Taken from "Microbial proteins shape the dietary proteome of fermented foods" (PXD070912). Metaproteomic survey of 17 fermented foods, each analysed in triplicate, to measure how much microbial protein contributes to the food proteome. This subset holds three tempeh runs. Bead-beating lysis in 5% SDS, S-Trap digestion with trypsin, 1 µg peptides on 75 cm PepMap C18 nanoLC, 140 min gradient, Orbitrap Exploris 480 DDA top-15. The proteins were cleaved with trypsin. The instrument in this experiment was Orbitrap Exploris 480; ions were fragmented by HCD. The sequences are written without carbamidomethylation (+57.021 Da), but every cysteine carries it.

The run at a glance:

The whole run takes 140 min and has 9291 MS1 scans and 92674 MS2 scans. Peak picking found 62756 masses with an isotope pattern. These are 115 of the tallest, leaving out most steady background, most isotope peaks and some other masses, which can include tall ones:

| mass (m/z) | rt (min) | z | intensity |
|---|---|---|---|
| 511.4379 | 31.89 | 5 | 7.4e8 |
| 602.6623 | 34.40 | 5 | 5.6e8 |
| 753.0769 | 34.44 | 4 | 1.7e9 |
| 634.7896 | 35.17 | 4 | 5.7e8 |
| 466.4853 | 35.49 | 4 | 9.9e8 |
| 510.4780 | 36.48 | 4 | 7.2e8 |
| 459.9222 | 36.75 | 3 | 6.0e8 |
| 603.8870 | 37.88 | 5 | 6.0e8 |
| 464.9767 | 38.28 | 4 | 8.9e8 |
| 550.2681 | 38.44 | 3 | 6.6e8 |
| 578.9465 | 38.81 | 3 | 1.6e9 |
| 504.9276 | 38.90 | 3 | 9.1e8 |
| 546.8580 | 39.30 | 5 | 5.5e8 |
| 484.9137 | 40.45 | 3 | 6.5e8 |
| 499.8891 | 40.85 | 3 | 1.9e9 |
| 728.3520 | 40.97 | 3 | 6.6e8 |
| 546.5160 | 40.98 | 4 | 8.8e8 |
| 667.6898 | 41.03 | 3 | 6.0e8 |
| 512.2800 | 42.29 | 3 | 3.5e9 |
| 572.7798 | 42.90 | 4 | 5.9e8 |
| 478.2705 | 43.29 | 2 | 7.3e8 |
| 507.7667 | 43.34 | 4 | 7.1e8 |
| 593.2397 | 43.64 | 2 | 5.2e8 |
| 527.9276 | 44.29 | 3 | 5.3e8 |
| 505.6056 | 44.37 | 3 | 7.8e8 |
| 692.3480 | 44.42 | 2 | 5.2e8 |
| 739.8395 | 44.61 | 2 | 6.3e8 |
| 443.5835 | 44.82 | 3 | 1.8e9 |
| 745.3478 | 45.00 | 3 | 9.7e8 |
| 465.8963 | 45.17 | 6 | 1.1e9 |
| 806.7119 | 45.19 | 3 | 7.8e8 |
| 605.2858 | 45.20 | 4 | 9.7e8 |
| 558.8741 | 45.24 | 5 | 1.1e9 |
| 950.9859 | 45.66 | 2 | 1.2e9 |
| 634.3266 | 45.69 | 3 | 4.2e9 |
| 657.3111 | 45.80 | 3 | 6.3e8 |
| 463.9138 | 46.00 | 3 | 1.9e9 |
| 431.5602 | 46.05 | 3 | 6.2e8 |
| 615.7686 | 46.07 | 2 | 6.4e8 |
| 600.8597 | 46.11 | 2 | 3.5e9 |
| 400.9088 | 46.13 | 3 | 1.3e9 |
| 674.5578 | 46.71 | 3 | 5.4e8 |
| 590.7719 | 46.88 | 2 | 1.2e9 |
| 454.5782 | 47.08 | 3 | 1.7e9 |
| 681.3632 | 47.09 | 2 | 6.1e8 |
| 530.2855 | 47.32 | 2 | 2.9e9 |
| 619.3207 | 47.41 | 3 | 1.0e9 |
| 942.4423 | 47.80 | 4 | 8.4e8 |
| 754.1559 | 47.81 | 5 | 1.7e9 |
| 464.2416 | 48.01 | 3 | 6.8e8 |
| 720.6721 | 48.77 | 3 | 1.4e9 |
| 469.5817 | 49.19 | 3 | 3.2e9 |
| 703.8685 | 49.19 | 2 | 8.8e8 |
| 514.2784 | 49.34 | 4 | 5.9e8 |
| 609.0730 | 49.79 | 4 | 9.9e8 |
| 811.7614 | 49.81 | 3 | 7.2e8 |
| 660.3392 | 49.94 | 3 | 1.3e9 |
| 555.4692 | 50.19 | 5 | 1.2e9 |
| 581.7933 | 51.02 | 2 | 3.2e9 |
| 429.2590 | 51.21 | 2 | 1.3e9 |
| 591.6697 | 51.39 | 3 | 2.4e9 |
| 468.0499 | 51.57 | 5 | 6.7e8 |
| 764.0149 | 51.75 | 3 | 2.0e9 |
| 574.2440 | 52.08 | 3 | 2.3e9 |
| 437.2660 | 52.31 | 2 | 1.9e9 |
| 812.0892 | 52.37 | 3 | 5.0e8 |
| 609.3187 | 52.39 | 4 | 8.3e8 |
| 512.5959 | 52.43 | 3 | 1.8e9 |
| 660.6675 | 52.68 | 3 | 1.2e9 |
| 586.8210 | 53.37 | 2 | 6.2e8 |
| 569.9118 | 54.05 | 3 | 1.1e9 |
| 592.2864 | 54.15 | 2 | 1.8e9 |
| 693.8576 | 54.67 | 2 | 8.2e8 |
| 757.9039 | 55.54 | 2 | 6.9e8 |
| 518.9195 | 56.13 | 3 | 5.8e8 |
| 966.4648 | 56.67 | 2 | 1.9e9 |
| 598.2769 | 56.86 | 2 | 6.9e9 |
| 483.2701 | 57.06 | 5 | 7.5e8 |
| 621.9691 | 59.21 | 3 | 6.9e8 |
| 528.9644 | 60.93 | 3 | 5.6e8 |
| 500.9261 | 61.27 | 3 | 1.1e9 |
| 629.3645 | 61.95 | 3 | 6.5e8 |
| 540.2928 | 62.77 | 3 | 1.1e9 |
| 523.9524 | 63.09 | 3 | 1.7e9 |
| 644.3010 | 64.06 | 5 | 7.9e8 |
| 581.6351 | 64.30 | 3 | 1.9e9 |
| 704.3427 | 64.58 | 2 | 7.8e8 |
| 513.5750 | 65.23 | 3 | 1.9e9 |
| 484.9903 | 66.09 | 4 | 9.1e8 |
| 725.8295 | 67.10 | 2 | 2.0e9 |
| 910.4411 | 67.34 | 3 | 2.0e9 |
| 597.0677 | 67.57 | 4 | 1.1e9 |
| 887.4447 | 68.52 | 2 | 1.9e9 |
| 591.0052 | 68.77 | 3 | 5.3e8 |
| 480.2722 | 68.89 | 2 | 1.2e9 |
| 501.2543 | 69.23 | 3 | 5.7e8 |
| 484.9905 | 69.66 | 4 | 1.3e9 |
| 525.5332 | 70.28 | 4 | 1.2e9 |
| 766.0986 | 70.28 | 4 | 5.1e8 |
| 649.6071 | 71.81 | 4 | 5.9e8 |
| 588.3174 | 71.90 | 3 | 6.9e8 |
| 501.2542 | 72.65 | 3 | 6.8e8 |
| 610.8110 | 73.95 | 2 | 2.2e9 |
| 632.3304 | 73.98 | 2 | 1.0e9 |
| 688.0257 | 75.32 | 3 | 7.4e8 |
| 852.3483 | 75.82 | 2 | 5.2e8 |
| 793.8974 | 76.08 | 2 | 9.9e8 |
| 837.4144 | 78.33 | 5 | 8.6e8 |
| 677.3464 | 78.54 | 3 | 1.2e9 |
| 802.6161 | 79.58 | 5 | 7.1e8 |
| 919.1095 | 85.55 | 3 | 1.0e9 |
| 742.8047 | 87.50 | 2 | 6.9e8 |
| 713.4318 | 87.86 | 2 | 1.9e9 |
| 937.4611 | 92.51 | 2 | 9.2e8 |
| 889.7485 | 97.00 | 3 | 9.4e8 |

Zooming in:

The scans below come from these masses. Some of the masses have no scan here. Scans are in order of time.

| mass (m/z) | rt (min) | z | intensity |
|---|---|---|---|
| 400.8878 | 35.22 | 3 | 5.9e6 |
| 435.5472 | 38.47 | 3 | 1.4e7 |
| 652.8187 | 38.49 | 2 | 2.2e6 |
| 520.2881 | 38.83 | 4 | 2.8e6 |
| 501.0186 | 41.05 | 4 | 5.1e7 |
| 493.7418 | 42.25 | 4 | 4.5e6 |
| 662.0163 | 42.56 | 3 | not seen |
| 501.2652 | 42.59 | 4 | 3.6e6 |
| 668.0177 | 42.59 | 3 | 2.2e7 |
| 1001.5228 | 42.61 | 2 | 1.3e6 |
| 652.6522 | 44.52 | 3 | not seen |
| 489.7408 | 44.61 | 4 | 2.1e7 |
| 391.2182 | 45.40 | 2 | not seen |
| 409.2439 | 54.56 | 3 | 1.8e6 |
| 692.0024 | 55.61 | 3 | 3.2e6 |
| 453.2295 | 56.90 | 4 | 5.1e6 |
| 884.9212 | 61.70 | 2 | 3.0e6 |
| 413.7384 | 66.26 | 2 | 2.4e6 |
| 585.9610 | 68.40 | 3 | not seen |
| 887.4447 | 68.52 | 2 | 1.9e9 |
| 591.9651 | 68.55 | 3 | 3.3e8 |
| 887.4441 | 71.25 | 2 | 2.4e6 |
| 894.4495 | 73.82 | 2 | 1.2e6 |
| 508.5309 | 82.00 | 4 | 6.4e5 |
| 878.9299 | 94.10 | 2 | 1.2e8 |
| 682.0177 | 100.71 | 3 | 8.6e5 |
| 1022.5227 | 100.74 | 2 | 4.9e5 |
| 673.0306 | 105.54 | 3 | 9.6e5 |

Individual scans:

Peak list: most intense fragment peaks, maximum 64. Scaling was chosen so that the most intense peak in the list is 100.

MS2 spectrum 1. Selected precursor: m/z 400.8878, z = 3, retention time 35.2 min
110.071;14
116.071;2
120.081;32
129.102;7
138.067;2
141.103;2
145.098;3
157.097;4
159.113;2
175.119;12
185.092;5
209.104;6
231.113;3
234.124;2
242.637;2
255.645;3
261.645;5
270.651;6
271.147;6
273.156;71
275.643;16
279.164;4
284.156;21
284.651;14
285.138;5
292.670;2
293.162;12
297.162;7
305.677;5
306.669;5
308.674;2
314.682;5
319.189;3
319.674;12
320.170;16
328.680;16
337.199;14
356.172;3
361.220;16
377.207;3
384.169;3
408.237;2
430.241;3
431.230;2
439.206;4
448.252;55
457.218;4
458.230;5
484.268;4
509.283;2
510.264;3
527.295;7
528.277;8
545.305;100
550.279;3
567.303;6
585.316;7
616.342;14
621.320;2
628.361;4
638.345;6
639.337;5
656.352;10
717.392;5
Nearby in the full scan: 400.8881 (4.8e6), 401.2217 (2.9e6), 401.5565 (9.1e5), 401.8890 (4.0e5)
Candidates, best first:
1) KAHFTAPSSVR (confidence 0.99)
Identified fragments: {"110.07": "imm H", "120.08": "imm F", "157.10": "internal-PS-CO", "175.12": "y1", "185.09": "internal-PS", "209.10": "internal-AH", "234.12": "b4-NH3++", "242.64": "b4++", "273.16": "y5++", "284.16": "b5-H2O++", "284.65": "b5-NH3++", "293.16": "b5++", "308.67": "y6++", "319.19": "b3-H2O", "319.67": "b6-H2O++", "320.17": "b3-NH3", "328.68": "b6++", "337.20": "b3", "356.17": "internal-AHF", "361.22": "y3", "377.21": "b7++", "430.24": "y4-H2O", "431.23": "y4-NH3", "448.25": "y4", "457.22": "internal-AHFT", "484.27": "b4", "527.30": "y5-H2O", "528.28": "y5-NH3", "545.31": "y5", "567.30": "b5-H2O", "585.32": "b5", "616.34": "y6", "628.36": "a6", "638.35": "b6-H2O", "656.35": "b6", "717.39": "y7"}

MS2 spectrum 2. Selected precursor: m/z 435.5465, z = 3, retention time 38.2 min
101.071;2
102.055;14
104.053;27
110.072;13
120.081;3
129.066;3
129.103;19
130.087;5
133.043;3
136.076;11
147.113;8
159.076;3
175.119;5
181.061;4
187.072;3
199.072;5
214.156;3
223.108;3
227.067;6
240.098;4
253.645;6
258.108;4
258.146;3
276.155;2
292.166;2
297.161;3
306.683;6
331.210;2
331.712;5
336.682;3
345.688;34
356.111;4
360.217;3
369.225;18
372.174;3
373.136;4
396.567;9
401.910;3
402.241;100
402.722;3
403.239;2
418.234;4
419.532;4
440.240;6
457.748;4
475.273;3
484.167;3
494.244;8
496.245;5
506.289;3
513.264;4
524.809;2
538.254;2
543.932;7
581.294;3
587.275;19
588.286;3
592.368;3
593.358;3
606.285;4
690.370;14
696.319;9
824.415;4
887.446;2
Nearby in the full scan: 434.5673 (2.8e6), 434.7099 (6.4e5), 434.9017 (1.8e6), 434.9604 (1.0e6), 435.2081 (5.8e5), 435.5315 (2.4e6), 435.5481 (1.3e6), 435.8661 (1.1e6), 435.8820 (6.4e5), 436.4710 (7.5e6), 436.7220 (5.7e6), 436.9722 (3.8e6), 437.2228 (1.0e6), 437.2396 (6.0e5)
Candidates, best first:
1) EDEQIPSHPPR (confidence 0.99)
Identified fragments: {"101.07": "imm Q", "102.06": "a1", "110.07": "imm H", "175.12": "y1", "227.07": "b2-H2O", "253.65": "y4++", "297.16": "y5++", "336.68": "y6-H2O++", "345.69": "y6++", "356.11": "b3-H2O", "369.23": "y3", "373.14": "internal-DEQ", "457.75": "y8-NH3++", "484.17": "b4-H2O", "506.29": "y4", "690.37": "y6"}

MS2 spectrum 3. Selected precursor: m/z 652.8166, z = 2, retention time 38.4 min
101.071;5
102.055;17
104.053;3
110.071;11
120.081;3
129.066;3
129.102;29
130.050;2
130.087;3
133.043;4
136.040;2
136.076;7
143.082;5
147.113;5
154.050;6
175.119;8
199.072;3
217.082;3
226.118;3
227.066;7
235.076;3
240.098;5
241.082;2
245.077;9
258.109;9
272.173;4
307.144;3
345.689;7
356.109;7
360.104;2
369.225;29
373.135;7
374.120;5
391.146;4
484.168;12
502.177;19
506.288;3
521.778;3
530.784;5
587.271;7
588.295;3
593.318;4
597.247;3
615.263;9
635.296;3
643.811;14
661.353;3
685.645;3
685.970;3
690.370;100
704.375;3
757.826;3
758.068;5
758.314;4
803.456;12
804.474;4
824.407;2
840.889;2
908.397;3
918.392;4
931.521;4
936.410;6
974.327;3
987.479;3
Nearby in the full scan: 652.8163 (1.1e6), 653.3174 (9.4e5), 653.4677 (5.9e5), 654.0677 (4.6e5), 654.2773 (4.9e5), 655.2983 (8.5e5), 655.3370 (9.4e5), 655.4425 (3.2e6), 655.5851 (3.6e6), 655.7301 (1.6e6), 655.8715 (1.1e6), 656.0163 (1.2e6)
Same neutral mass as scan 2, at another charge and at about the same time. Recurring here: scan 2's y1, y3, y4, y6 and y6++.
Candidates, best first:
1) EDEQIPSHPPR (confidence 0.99)
Identified fragments: {"101.07": "imm Q", "102.06": "a1", "110.07": "imm H", "175.12": "y1", "217.08": "a2", "227.07": "b2-H2O", "240.10": "internal-EQ-H2O", "245.08": "b2", "258.11": "internal-EQ", "272.17": "y2", "345.69": "y6++", "356.11": "b3-H2O", "369.23": "y3", "373.14": "internal-DEQ", "374.12": "b3", "484.17": "b4-H2O", "502.18": "b4", "506.29": "y4", "521.78": "y9-H2O++", "530.78": "y9++", "587.27": "a5", "588.30": "y10++", "593.32": "y5", "597.25": "b5-H2O", "615.26": "b5", "643.81": "precursor-H2O++", "690.37": "y6", "803.46": "y7", "918.39": "b8-H2O", "931.52": "y8", "936.41": "b8"}

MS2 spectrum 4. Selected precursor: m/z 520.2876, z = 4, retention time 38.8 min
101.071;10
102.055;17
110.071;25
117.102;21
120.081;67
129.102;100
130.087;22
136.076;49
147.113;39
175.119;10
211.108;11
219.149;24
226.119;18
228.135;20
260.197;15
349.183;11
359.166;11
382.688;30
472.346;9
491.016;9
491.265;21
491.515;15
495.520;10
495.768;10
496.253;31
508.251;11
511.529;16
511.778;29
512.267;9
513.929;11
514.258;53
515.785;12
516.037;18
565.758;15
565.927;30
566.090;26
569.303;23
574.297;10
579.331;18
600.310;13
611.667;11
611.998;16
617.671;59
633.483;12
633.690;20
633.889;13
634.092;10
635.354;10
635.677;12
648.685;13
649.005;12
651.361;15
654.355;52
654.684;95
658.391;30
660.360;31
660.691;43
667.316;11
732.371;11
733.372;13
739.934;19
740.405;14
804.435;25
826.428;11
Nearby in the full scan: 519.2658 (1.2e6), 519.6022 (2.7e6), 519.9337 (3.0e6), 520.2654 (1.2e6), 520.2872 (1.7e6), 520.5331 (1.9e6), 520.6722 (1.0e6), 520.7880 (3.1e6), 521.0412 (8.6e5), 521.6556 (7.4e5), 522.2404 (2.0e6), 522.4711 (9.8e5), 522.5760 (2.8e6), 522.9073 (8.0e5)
Candidates, best first:
1) VQDKEYGTGRGTGEKLVIK (confidence 0.99)
Identified fragments: {"101.07": "imm Q", "102.06": "imm E", "129.10": "y1-H2O", "130.09": "y1-NH3", "136.08": "imm Y", "147.11": "y1", "211.11": "b2-NH3", "228.14": "b2", "260.20": "y2", "472.35": "y4", "495.52": "y18++++", "495.77": "y18++++ iso1", "515.79": "precursor-H2O++++", "516.04": "precursor-NH3++++", "579.33": "y16+++", "600.31": "b5", "617.67": "y17+++", "658.39": "y13++", "660.36": "y18+++", "660.69": "y18+++ iso1", "804.44": "y15++"}

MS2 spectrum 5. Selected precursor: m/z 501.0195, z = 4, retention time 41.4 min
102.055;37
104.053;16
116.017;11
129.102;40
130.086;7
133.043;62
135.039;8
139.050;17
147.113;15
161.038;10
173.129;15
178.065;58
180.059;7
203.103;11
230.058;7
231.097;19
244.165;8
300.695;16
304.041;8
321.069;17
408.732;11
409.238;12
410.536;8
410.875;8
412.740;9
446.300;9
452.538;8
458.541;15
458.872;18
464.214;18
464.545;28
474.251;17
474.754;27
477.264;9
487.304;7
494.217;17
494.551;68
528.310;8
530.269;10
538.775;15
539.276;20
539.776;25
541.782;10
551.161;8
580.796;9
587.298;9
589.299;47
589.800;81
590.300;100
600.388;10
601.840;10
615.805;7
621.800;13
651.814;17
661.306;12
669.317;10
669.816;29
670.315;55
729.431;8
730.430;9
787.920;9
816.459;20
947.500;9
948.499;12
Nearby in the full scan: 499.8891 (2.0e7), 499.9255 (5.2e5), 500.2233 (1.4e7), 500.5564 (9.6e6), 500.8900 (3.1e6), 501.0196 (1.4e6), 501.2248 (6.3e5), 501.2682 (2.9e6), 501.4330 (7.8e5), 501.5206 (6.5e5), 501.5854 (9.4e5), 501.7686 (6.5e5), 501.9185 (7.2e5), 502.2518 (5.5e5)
Candidates, best first:
1) KLQGENEEEEKGAIVTVK (confidence 0.60)
Identified fragments: {"102.06": "imm E", "129.10": "y1-H2O", "130.09": "y1-NH3", "147.11": "y1", "446.30": "y4", "528.31": "y10-H2O++", "539.28": "b5-NH3", "587.30": "y16+++", "601.84": "y11++"}
Likely also present: CCTEMSELRSPK (3+, m/z 499.89): y2 244.17, b2 321.07, b4 551.16, y6 729.43, y7 816.46, y8 947.50

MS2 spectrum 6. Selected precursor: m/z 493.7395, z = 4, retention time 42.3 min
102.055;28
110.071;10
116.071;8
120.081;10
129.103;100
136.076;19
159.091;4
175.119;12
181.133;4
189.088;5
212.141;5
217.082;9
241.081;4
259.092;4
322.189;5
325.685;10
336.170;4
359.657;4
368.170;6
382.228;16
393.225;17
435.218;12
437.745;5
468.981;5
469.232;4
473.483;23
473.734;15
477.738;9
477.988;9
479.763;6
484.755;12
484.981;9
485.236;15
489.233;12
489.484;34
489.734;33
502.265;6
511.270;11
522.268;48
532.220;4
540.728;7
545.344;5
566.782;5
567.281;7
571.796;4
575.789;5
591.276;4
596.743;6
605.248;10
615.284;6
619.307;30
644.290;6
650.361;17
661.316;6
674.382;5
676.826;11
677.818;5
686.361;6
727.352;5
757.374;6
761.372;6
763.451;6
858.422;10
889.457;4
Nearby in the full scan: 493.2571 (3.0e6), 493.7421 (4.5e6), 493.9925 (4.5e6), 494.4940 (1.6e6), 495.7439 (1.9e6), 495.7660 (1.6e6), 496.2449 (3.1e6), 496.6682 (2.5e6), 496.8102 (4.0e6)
Candidates, best first:
1) KM[+15.9949]KDTDSEEELKEAFR (confidence 0.99)
Identified fragments: {"102.06": "imm E", "120.08": "imm F", "175.12": "y1", "189.09": "internal-DT-CO", "212.14": "b2-CH4SO", "217.08": "internal-DT", "241.08": "internal-EE-H2O", "259.09": "internal-EE", "322.19": "y2", "325.69": "y5++", "359.66": "b6-NH3++", "368.17": "b6++", "382.23": "y6++", "393.23": "y3", "437.75": "y7-H2O++", "477.74": "precursor-CH4SO++++", "477.99": "precursor-CH4SO++++ iso1", "485.24": "y12+++", "489.23": "precursor-H2O++++", "489.48": "precursor-NH3++++", "489.73": "precursor-NH3++++ iso1", "502.27": "y8-H2O++", "511.27": "y8++", "522.27": "y4", "532.22": "b9-NH3++", "540.73": "b9++", "566.78": "y9-H2O++", "567.28": "y9-NH3++", "575.79": "y9++", "596.74": "b10-NH3++", "605.25": "b10++", "615.28": "y15+++", "619.31": "y10++", "650.36": "y5", "676.83": "y11++", "727.35": "y12++", "763.45": "y6"}
Likely also present: RFMPEKGSAEYEELRK (4+, m/z 493.25): b3 435.22, y4 545.34, b5 661.32, y5 674.38

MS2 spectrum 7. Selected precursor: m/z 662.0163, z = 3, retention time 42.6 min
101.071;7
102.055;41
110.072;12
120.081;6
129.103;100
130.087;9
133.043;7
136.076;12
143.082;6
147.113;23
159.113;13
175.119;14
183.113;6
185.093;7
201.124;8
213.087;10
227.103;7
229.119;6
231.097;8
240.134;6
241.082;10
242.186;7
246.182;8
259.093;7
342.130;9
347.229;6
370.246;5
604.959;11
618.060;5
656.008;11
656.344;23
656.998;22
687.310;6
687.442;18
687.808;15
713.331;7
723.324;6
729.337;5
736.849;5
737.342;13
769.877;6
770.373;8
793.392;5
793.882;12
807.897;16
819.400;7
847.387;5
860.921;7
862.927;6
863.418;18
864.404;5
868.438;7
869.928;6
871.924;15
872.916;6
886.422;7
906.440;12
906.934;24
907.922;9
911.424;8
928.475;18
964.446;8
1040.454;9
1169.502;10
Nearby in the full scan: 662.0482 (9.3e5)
Candidates, best first:
1) KLQGEN[-17.0265]EEEEKGAIVTVK (confidence 0.70)
Identified fragments: {"101.07": "imm Q", "102.06": "imm E", "129.10": "y1-H2O", "130.09": "y1-NH3", "147.11": "y1", "242.19": "b2", "246.18": "y2", "347.23": "y3", "370.25": "b3", "656.01": "precursor-H2O+++", "656.34": "precursor-NH3+++", "687.44": "y7", "713.33": "b13++", "769.88": "b14++", "770.37": "y14-H2O++", "807.90": "y15++", "819.40": "b15++", "860.92": "b16-H2O++", "862.93": "y16-H2O++", "863.42": "y16-NH3++", "869.93": "b16++", "871.92": "y16++", "911.42": "b8", "928.48": "y17++", "1040.45": "b9", "1169.50": "b10"}

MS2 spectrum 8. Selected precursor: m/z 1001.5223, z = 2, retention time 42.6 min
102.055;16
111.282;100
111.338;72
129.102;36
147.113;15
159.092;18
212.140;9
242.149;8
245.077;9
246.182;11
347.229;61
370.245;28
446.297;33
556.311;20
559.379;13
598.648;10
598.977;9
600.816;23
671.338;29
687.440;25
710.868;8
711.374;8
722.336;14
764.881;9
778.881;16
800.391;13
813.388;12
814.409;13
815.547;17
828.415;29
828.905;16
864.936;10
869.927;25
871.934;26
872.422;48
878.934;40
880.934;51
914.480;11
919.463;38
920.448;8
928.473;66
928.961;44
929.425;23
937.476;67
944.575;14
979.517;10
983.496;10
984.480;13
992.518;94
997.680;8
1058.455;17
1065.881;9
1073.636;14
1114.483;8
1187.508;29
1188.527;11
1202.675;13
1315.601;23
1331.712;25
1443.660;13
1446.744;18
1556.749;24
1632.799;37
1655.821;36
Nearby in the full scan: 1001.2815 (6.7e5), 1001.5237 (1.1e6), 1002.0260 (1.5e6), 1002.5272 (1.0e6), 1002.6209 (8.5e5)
Candidates, best first:
1) KLQGEN[+0.9840]EEEEKGAIVTVK (confidence 0.99)
Identified fragments: {"102.06": "imm E", "129.10": "y1-H2O", "147.11": "y1", "242.15": "internal-LQ", "245.08": "internal-EN[+0.9840]", "246.18": "y2", "347.23": "y3", "370.25": "b3", "446.30": "y4", "556.31": "b5", "559.38": "y5", "671.34": "b6", "687.44": "y7", "722.34": "b13++", "778.88": "b14++", "800.39": "b7", "815.55": "y8", "828.42": "b15++", "869.93": "b16-H2O++", "871.93": "y16-H2O++", "872.42": "y16-NH3++", "878.93": "b16++", "880.93": "y16++", "919.46": "b17-H2O++", "928.47": "b17++", "928.96": "y17-NH3++", "929.43": "b8", "937.48": "y17++", "944.58": "y9", "992.52": "precursor-H2O++", "1058.46": "b9", "1073.64": "y10", "1187.51": "b10", "1202.68": "y11", "1315.60": "b11", "1331.71": "y12", "1443.66": "b13", "1446.74": "y13", "1556.75": "b14", "1632.80": "y15", "1655.82": "b15"}

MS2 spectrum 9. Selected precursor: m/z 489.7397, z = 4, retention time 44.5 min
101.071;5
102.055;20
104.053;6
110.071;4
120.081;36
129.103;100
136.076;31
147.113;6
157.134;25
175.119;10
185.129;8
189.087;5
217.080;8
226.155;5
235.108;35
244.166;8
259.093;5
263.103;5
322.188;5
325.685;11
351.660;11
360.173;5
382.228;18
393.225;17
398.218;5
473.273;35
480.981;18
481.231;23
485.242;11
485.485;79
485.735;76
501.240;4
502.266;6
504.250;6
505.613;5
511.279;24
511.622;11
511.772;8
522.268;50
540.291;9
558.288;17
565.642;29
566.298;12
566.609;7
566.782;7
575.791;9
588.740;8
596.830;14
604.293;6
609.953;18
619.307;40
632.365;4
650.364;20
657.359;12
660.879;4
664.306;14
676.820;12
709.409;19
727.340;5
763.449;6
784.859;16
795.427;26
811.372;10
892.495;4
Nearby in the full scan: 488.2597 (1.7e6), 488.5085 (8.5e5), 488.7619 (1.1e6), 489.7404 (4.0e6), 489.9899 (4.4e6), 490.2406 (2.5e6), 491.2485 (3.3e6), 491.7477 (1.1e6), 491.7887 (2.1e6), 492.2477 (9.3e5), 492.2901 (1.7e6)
Compared with scan 6, this peptide measures about 16.00 Da lighter. The peaks in common include scan 6's y5, y5++, y6, y6++, y9++, y10++, y11++ and y12++. Shifted by that mass, divided by the ion's charge: scan 6's b6++ to 360.17, y15+++ to 609.95.
Candidates, best first:
1) KMKDTDSEEELKEAFR (confidence 0.99)
Identified fragments: {"102.06": "imm E", "104.05": "imm M", "120.08": "imm F", "175.12": "y1", "189.09": "internal-DT-CO", "217.08": "internal-DT", "259.09": "internal-EE", "322.19": "y2", "325.69": "y5++", "351.66": "b6-NH3++", "360.17": "b6++", "382.23": "y6++", "393.23": "y3", "485.24": "precursor-H2O++++", "485.49": "precursor-NH3++++", "485.74": "precursor-NH3++++ iso1", "502.27": "y8-H2O++", "522.27": "y4", "566.78": "y9-H2O++", "575.79": "y9++", "588.74": "b10-NH3++", "609.95": "y15+++", "619.31": "y10++", "650.36": "y5", "676.82": "y11++", "727.34": "y12++", "763.45": "y6", "784.86": "y13++", "892.50": "y7"}

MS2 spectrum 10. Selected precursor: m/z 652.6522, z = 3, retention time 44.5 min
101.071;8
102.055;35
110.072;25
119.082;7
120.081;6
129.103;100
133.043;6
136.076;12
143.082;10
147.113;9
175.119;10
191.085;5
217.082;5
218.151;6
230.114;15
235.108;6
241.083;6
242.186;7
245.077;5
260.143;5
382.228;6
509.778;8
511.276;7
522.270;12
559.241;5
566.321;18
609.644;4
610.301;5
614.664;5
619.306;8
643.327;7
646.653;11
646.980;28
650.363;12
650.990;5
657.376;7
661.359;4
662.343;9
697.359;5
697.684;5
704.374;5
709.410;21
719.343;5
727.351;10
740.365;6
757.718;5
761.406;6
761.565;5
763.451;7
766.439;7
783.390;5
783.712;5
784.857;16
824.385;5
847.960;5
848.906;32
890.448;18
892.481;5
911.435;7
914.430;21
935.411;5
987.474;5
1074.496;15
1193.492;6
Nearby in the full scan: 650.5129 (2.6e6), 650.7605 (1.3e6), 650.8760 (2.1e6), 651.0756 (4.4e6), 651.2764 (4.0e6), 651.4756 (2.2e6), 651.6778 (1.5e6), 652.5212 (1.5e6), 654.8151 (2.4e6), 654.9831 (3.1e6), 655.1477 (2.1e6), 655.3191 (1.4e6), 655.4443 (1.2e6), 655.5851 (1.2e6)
The same neutral mass as scan 9, in a different charge state and at about the same time. Shared peaks include scan 9's y4, y5, y6, y6++, y7, y10++, y12++ and y13++.
Candidates, best first:
1) KMKDTDSEEELKEAFR (confidence 0.99)
Identified fragments: {"102.06": "imm E", "120.08": "imm F", "175.12": "y1", "260.14": "b2", "382.23": "y6++", "511.28": "y8++", "522.27": "y4", "610.30": "y10-H2O++", "619.31": "y10++", "646.65": "precursor-H2O+++", "646.98": "precursor-NH3+++", "650.36": "y5", "719.34": "b6", "727.35": "y12++", "763.45": "y6", "784.86": "y13++", "848.91": "y14++", "892.48": "y7", "914.43": "y15++", "935.41": "b8", "1193.49": "b10"}

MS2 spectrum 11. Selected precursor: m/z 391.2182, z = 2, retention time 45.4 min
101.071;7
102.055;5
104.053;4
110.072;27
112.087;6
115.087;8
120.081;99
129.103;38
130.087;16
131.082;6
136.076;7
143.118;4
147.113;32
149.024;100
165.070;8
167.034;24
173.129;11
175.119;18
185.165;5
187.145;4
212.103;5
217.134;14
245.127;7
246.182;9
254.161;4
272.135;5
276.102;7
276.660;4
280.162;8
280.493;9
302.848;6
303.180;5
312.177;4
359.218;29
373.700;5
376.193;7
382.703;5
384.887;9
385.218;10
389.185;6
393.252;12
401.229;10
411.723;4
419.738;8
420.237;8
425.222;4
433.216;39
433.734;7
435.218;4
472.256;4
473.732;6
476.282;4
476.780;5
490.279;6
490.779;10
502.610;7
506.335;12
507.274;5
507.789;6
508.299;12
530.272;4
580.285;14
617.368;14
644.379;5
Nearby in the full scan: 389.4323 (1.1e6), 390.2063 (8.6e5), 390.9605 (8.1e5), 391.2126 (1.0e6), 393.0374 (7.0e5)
Candidates, best first: unassigned

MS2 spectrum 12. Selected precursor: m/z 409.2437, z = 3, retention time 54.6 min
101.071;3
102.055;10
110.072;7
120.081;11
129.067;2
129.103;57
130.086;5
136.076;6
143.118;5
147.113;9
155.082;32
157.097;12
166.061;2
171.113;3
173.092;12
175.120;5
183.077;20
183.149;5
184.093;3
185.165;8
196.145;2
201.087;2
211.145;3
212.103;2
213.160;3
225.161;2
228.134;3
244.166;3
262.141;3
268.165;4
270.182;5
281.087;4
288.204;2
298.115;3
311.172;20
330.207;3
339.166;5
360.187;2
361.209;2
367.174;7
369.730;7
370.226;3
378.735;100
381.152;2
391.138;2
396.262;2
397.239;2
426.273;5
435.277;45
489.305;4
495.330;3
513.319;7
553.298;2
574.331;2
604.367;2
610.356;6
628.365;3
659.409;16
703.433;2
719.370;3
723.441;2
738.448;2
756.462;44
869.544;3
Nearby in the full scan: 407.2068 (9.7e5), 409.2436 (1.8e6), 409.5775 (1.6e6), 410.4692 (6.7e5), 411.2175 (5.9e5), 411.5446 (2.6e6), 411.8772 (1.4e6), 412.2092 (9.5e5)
Candidates, best first:
1) EAGVLPGIKVDK (confidence 0.99)
Identified fragments: {"101.07": "internal-AG-CO", "102.06": "a1", "129.07": "internal-AG", "129.10": "y1-H2O", "130.09": "y1-NH3", "143.12": "internal-GI-CO", "147.11": "y1", "155.08": "internal-PG", "157.10": "internal-GV", "171.11": "internal-GI", "173.09": "a2", "183.08": "b2-H2O", "183.15": "internal-LP-CO", "185.17": "internal-VL-CO", "201.09": "b2", "211.15": "internal-LP", "213.16": "internal-VL", "228.13": "internal-AGV", "262.14": "y2", "268.17": "internal-LPG", "270.18": "internal-GVL", "330.21": "y6++", "339.17": "b4-H2O", "361.21": "y3", "369.73": "y7-H2O++", "378.74": "y7++", "396.26": "internal-PGIK", "426.27": "y8-H2O++", "435.28": "y8++", "489.31": "y4", "495.33": "internal-PGIKV", "513.32": "y10++", "610.36": "internal-PGIKVD", "659.41": "y6", "738.45": "y7-H2O", "756.46": "y7", "869.54": "y8"}

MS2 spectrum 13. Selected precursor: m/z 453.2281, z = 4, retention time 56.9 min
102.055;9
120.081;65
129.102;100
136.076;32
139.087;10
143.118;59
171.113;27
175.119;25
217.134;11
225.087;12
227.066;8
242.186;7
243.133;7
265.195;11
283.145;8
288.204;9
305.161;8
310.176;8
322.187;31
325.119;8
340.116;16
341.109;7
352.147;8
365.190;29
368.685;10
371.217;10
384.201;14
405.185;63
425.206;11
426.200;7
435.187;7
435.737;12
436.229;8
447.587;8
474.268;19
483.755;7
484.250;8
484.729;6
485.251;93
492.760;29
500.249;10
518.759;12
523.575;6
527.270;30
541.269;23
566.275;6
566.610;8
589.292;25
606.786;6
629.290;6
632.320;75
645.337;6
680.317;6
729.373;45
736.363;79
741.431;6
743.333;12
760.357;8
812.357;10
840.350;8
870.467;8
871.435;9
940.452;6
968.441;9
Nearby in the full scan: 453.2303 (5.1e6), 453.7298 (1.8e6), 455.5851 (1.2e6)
Candidates, best first:
1) LKVREDENN[-17.0265]PFYFR (confidence 0.60)
2) LKVREDEN[-17.0265]NPFYFR (confidence 0.15)
The site of the modification is ambiguous.
Identified fragments, taking the likeliest candidate: {"102.06": "imm E", "120.08": "imm F", "136.08": "imm Y", "175.12": "y1", "242.19": "b2", "305.16": "y2-NH3", "322.19": "y2", "341.11": "internal-ENN[-17.0265]", "365.19": "y5++", "371.22": "b6++", "405.19": "y6-NH3++", "435.74": "b7++", "483.76": "b8-H2O++", "484.25": "b8-NH3++", "485.25": "y3", "492.76": "b8++", "500.25": "internal-VRED", "523.58": "y12+++", "541.27": "b9++", "566.28": "y13+++", "566.61": "y13+++ iso1", "632.32": "y4", "729.37": "y5", "741.43": "b6", "870.47": "b7"}

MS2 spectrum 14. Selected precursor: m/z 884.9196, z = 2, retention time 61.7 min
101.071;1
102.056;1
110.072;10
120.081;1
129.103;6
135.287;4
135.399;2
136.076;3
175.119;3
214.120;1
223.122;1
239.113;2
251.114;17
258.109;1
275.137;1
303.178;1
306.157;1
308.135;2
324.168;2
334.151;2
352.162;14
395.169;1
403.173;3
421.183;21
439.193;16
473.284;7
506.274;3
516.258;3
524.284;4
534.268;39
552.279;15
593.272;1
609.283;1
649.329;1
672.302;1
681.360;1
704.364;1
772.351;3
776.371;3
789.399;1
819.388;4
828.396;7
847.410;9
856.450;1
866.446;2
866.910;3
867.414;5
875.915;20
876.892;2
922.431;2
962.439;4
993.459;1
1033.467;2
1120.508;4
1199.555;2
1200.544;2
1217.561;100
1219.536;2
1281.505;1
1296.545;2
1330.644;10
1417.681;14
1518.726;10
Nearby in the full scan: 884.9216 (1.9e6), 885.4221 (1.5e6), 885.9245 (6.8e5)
Candidates, best first:
1) [+42.0106]-AHTSLPSADAGMDAVQR (confidence 0.99)
Identified fragments: {"101.07": "imm Q", "110.07": "imm H", "175.12": "y1", "223.12": "a2", "239.11": "internal-HT", "251.11": "b2", "258.11": "internal-ADA", "303.18": "y2", "324.17": "a3", "334.15": "b3-H2O", "352.16": "b3", "421.18": "b4-H2O", "439.19": "b4", "473.28": "y4", "524.28": "a5", "534.27": "b5-H2O", "552.28": "b5", "609.28": "y12++", "649.33": "b6", "776.37": "y7", "819.39": "y16-H2O++", "828.40": "y16++", "847.41": "y8", "875.92": "precursor-H2O++", "922.43": "b9", "962.44": "y9", "993.46": "b10", "1033.47": "y10", "1120.51": "y11", "1199.56": "y12-H2O", "1200.54": "y12-NH3", "1217.56": "y12", "1296.55": "b13", "1330.64": "y13", "1417.68": "y14", "1518.73": "y15"}

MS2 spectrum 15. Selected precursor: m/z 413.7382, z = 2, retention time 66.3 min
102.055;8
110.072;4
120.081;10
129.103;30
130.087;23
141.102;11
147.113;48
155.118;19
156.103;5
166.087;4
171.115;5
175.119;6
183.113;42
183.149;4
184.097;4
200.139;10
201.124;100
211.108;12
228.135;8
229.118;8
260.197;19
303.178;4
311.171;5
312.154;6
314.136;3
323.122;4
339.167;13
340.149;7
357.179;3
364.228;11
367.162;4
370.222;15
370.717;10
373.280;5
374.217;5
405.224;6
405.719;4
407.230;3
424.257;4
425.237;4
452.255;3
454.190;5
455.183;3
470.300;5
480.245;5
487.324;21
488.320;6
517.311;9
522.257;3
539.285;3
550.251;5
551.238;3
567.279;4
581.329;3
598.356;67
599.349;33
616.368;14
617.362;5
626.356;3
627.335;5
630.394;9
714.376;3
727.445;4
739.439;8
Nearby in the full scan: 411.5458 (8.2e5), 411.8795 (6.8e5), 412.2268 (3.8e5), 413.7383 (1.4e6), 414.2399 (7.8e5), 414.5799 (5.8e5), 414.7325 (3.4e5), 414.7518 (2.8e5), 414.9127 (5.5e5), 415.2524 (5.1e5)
Candidates, best first:
1) DIE[-18.0106]NLIK (confidence 0.50)
2) D[-18.0106]IENLIK (confidence 0.35)
The site of the modification is ambiguous.
Identified fragments, taking the likeliest candidate: {"129.10": "y1-H2O", "130.09": "y1-NH3", "147.11": "y1", "200.14": "internal-NL-CO", "201.12": "a2", "211.11": "b2-H2O", "228.14": "internal-NL", "229.12": "b2", "260.20": "y2", "312.15": "a3", "339.17": "internal-IE[-18.0106]N", "340.15": "b3", "373.28": "y3", "405.22": "precursor-NH3++", "454.19": "b4", "470.30": "y4-NH3", "487.32": "y4", "539.29": "a5", "550.25": "b5-NH3", "567.28": "b5", "581.33": "y5-NH3", "598.36": "y5"}

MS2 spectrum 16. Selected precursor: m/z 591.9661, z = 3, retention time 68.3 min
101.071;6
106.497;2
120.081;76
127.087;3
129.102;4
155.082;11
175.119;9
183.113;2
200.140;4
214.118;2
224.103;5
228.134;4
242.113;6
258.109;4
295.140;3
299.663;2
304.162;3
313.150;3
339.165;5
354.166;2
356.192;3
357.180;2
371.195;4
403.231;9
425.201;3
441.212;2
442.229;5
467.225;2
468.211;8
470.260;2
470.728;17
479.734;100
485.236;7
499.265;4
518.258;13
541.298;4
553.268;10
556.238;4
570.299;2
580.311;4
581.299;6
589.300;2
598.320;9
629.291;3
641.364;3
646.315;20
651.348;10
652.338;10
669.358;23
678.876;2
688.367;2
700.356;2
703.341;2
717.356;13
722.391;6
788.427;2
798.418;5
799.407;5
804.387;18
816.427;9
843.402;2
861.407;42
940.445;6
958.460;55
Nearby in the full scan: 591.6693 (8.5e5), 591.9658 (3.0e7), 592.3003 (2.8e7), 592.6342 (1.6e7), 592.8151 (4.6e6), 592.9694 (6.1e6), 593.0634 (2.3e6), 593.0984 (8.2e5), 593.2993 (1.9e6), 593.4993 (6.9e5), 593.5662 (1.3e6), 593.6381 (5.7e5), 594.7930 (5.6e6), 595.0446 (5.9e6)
Candidates, best first:
1) QVQELAFPGSAQDVER (confidence 0.99)
Identified fragments: {"101.07": "a1", "120.08": "imm F", "127.09": "internal-PG-CO", "155.08": "internal-PG", "175.12": "y1", "200.14": "a2", "224.10": "internal-PGS-H2O", "228.13": "b2", "242.11": "internal-PGS", "258.11": "internal-QE", "304.16": "y2", "313.15": "internal-PGSA", "339.17": "b3-NH3", "356.19": "b3", "357.18": "internal-VQE", "371.20": "internal-QEL", "403.23": "y3", "441.21": "internal-PGSAQ", "442.23": "internal-QELA", "467.23": "b4-H2O", "468.21": "b4-NH3", "470.26": "internal-VQEL", "470.73": "y9-H2O++", "479.73": "y9++", "485.24": "b4", "518.26": "y4", "553.27": "y10++", "556.24": "internal-PGSAQD", "580.31": "b5-H2O", "581.30": "b5-NH3", "598.32": "b5", "629.29": "y5-NH3", "641.36": "a6", "646.32": "y5", "651.35": "b6-H2O", "652.34": "b6-NH3", "669.36": "b6", "717.36": "y6", "788.43": "a7", "798.42": "b7-H2O", "799.41": "b7-NH3", "804.39": "y7", "816.43": "b7", "843.40": "y8-H2O", "861.41": "y8", "940.45": "y9-H2O", "958.46": "y9"}

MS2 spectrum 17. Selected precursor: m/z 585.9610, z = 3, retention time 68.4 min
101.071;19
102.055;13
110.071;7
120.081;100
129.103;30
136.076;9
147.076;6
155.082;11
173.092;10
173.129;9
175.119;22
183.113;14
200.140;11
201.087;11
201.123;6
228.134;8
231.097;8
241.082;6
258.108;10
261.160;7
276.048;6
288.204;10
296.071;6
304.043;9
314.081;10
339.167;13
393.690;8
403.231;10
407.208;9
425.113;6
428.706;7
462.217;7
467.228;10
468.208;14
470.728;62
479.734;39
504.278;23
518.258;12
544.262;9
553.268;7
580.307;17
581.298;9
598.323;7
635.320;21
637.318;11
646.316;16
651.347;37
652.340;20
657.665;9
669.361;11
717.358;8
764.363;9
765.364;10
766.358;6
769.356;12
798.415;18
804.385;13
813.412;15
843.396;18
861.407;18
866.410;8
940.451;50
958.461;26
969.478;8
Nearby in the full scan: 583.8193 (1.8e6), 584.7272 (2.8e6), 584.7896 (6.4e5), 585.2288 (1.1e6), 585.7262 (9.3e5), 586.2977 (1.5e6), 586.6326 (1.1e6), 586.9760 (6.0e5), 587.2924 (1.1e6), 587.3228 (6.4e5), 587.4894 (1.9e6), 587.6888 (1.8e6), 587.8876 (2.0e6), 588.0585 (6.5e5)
Candidates, best first: no peptide assigned

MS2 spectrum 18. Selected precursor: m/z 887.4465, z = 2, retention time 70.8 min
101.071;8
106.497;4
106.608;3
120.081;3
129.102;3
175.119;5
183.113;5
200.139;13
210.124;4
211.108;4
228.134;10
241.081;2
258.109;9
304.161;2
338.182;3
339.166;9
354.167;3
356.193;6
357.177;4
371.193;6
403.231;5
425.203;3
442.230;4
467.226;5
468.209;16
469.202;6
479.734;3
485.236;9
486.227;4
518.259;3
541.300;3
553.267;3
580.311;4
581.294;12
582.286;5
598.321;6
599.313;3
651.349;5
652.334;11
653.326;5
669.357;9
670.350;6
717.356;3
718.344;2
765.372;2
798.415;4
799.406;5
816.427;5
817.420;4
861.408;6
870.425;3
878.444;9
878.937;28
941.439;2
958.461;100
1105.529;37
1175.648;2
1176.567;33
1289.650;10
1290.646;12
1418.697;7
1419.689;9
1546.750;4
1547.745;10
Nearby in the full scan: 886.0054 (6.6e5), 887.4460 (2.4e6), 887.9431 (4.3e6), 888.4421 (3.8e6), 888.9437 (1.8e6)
Same neutral mass as scan 16, at another charge, but 2 min later. The peaks in common include scan 16's y2, y3, y4, y6, y8, y9, y9++ and y10++.
Candidates, best first:
1) QVQELAFPGSAQDVER (confidence 0.99)
Identified fragments: {"101.07": "a1", "120.08": "imm F", "175.12": "y1", "200.14": "a2", "210.12": "b2-H2O", "211.11": "b2-NH3", "228.13": "b2", "258.11": "internal-QE", "304.16": "y2", "338.18": "b3-H2O", "339.17": "b3-NH3", "356.19": "b3", "357.18": "internal-VQE", "371.19": "internal-QEL", "403.23": "y3", "442.23": "internal-QELA", "467.23": "b4-H2O", "468.21": "b4-NH3", "479.73": "y9++", "485.24": "b4", "518.26": "y4", "553.27": "y10++", "580.31": "b5-H2O", "581.29": "b5-NH3", "598.32": "b5", "651.35": "b6-H2O", "652.33": "b6-NH3", "669.36": "b6", "717.36": "y6", "765.37": "y14-NH3++", "798.42": "b7-H2O", "799.41": "b7-NH3", "816.43": "b7", "861.41": "y8", "878.44": "precursor-H2O++", "878.94": "precursor-NH3++", "941.44": "y9-NH3", "958.46": "y9", "1105.53": "y10", "1176.57": "y11", "1289.65": "y12", "1290.65": "y12 iso1", "1418.70": "y13", "1419.69": "y13 iso1", "1546.75": "y14"}

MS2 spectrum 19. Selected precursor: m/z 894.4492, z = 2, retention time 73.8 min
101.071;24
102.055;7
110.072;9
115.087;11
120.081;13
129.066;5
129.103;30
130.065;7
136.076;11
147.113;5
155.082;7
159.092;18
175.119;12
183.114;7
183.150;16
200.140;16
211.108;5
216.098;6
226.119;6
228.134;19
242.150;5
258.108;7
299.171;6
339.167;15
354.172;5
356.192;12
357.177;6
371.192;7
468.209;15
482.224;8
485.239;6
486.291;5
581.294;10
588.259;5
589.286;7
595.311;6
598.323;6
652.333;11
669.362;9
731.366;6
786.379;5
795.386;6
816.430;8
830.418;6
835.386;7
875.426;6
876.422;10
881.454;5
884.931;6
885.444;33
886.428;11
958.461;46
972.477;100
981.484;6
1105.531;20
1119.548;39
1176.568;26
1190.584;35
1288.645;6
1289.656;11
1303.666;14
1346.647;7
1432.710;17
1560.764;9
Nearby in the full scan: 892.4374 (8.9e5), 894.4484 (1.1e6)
Candidates, best first: unknown

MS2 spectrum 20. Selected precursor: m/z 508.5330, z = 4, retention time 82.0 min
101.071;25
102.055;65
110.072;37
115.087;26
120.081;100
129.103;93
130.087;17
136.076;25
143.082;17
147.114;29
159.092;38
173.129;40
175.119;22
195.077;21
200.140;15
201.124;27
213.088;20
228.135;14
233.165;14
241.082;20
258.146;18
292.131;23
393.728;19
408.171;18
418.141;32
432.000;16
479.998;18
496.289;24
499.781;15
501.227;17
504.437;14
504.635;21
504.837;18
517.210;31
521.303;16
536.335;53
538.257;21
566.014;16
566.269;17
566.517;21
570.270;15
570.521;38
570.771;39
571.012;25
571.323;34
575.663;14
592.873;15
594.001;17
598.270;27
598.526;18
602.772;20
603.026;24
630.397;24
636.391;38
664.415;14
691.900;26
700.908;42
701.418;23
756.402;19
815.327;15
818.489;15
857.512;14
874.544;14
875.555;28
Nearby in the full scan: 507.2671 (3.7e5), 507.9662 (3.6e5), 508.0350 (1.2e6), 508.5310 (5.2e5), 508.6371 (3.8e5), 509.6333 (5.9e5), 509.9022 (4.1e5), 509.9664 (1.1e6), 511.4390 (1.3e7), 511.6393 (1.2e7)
Candidates, best first:
1) CADAVIESLGLDIKKIER as its M+1 isotope (confidence 0.90)
Identified fragments: {"102.06": "imm E", "175.12": "y1", "418.14": "b4", "517.21": "b5", "536.34": "y9++", "592.87": "y10++", "636.39": "y11++", "691.90": "y12-H2O++", "700.91": "y12++"}

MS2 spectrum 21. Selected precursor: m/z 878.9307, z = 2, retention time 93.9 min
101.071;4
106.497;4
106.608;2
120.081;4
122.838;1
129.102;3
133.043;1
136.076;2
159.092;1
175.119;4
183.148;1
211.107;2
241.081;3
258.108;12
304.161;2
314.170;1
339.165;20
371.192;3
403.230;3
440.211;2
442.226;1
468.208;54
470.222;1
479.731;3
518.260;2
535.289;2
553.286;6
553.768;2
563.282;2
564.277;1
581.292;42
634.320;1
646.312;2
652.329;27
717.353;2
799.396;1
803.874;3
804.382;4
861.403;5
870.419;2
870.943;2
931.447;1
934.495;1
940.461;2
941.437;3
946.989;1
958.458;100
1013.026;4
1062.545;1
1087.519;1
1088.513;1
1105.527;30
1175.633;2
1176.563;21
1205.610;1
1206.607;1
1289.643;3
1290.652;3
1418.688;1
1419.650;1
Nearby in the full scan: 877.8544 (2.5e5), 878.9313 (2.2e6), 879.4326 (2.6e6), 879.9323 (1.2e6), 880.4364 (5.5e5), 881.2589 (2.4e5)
Against scan 16, this peptide measures about 17.03 Da lighter. The peaks in common include scan 16's y3, y4, y5, y6, y7, y8, y9 and y9++. Shifted by that mass: that scan's b2 to 211.11, b3 to 339.17, b4 to 468.21, b5 to 581.29, b6 to 652.33.
Candidates, best first:
1) [-17.0265]-QVQELAFPGSAQDVER (confidence 0.99)
Identified fragments: {"101.07": "imm Q", "120.08": "imm F", "175.12": "y1", "211.11": "b2", "258.11": "internal-QE", "304.16": "y2", "314.17": "internal-ELA", "339.17": "b3", "371.19": "internal-QEL", "403.23": "y3", "440.21": "a4", "442.23": "internal-QELA", "468.21": "b4", "479.73": "y9++", "518.26": "y4", "563.28": "b5-H2O", "581.29": "b5", "634.32": "b6-H2O", "646.31": "y5", "652.33": "b6", "717.35": "y6", "799.40": "b7", "804.38": "y7", "861.40": "y8", "870.42": "precursor-NH3++", "941.44": "y9-NH3", "958.46": "y9", "1087.52": "y10-H2O", "1088.51": "y10-H2O iso1", "1105.53": "y10", "1176.56": "y11", "1289.64": "y12", "1290.65": "y12 iso1", "1418.69": "y13"}

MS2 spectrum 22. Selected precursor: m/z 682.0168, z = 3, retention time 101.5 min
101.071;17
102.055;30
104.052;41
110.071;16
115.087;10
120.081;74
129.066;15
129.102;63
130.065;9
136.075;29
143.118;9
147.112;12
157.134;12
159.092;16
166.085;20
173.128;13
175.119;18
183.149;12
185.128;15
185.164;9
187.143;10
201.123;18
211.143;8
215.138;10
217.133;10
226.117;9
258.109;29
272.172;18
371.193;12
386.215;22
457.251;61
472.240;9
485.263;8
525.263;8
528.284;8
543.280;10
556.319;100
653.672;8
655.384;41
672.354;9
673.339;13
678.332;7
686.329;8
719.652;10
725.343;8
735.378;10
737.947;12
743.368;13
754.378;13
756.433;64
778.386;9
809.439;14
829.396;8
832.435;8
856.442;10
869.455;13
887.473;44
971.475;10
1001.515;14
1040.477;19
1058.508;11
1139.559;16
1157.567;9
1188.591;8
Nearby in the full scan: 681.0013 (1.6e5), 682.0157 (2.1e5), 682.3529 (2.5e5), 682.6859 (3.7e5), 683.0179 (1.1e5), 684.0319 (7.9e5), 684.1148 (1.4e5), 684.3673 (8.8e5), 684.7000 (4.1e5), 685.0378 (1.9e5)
Candidates, best first:
1) AGELTAAELDSVMTVVANPR (confidence 0.99)
Identified fragments: {"101.07": "a2", "102.06": "imm E", "104.05": "imm M", "129.07": "b2", "173.13": "internal-TV-CO", "175.12": "y1", "187.14": "internal-LT-CO", "201.12": "internal-TV", "215.14": "internal-LT", "258.11": "b3", "272.17": "y2", "371.19": "b4", "386.22": "y3", "457.25": "y4", "472.24": "b5", "485.26": "y9-NH3++", "525.26": "b6-H2O", "528.28": "y10-H2O++", "543.28": "b6", "556.32": "y5", "655.38": "y6", "725.34": "b8-H2O", "756.43": "y7", "778.39": "y15-NH3++", "856.44": "b9", "869.46": "y8-H2O", "887.47": "y8", "971.48": "b10", "1040.48": "b11-H2O", "1058.51": "b11", "1139.56": "b12-H2O", "1157.57": "b12", "1188.59": "y11"}

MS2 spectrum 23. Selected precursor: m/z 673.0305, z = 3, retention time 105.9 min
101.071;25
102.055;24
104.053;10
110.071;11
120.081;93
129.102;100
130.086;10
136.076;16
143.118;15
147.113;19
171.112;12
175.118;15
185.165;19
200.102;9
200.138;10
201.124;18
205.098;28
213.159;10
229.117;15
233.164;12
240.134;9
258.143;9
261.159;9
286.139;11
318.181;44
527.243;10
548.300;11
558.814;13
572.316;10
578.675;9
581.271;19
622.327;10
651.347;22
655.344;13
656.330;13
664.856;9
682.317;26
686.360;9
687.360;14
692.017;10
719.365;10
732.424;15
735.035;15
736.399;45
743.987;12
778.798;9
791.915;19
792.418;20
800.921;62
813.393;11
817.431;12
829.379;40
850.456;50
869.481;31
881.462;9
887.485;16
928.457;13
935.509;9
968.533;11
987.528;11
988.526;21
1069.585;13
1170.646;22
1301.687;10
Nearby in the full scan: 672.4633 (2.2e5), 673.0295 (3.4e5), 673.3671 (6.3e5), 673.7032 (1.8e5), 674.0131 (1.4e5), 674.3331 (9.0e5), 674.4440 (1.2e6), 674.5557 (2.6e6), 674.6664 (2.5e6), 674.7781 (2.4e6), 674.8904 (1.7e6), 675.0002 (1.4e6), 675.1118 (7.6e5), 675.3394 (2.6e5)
Candidates, best first:
1) FGIVEGLMTTVHAITATQK (confidence 0.99)
Identified fragments: {"101.07": "imm Q", "102.06": "imm E", "104.05": "imm M", "110.07": "imm H", "120.08": "imm F", "129.10": "y1-H2O", "130.09": "y1-NH3", "143.12": "internal-GI-CO", "147.11": "y1", "171.11": "internal-GI", "185.17": "internal-IV-CO", "201.12": "internal-TV", "205.10": "b2", "213.16": "internal-IV", "229.12": "internal-VE", "258.14": "y2-NH3", "286.14": "internal-VEG", "318.18": "b3", "548.30": "y5", "651.35": "y12++", "732.42": "y7", "736.40": "y14++", "791.92": "y15-H2O++", "792.42": "y15-H2O++ iso1", "800.92": "y15++", "850.46": "y16++", "869.48": "y8", "935.51": "y18++", "1170.65": "y11", "1301.69": "y12"}

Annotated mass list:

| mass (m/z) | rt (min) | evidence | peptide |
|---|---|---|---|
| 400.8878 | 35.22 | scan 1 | KAHFTAPSSVR |
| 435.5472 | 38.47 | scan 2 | EDEQIPSHPPR |
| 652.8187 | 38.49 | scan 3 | EDEQIPSHPPR |
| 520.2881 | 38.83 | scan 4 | VQDKEYGTGRGTGEKLVIK |
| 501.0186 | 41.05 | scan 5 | KLQGENEEEEKGAIVTVK (uncertain) |
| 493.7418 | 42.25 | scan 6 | KM[+15.9949]KDTDSEEELKEAFR |
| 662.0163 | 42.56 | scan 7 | KLQGEN[-17.0265]EEEEKGAIVTVK (uncertain) |
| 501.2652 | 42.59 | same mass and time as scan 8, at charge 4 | KLQGEN[+0.9840]EEEEKGAIVTVK |
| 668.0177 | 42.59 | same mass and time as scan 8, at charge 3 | KLQGEN[+0.9840]EEEEKGAIVTVK |
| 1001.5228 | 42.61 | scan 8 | KLQGEN[+0.9840]EEEEKGAIVTVK |
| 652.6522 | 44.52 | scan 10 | KMKDTDSEEELKEAFR |
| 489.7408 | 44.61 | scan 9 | KMKDTDSEEELKEAFR |
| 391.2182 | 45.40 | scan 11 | not assigned |
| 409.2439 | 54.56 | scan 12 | EAGVLPGIKVDK |
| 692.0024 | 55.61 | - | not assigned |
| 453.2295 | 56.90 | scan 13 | LKVREDENN[-17.0265]PFYFR (uncertain) |
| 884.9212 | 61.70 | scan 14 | [+42.0106]-AHTSLPSADAGMDAVQR |
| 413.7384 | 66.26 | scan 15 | DIE[-18.0106]NLIK (site uncertain) |
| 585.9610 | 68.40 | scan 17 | not assigned |
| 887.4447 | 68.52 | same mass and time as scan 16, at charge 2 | QVQELAFPGSAQDVER |
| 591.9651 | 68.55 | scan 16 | QVQELAFPGSAQDVER |
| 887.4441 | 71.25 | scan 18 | QVQELAFPGSAQDVER |
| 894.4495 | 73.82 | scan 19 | not assigned |
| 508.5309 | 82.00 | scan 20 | CADAVIESLGLDIKKIER as its M+1 isotope |
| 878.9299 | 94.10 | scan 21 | [-17.0265]-QVQELAFPGSAQDVER |
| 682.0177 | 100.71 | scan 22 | AGELTAAELDSVMTVVANPR |
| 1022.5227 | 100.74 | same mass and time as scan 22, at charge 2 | AGELTAAELDSVMTVVANPR |
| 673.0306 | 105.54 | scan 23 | FGIVEGLMTTVHAITATQK |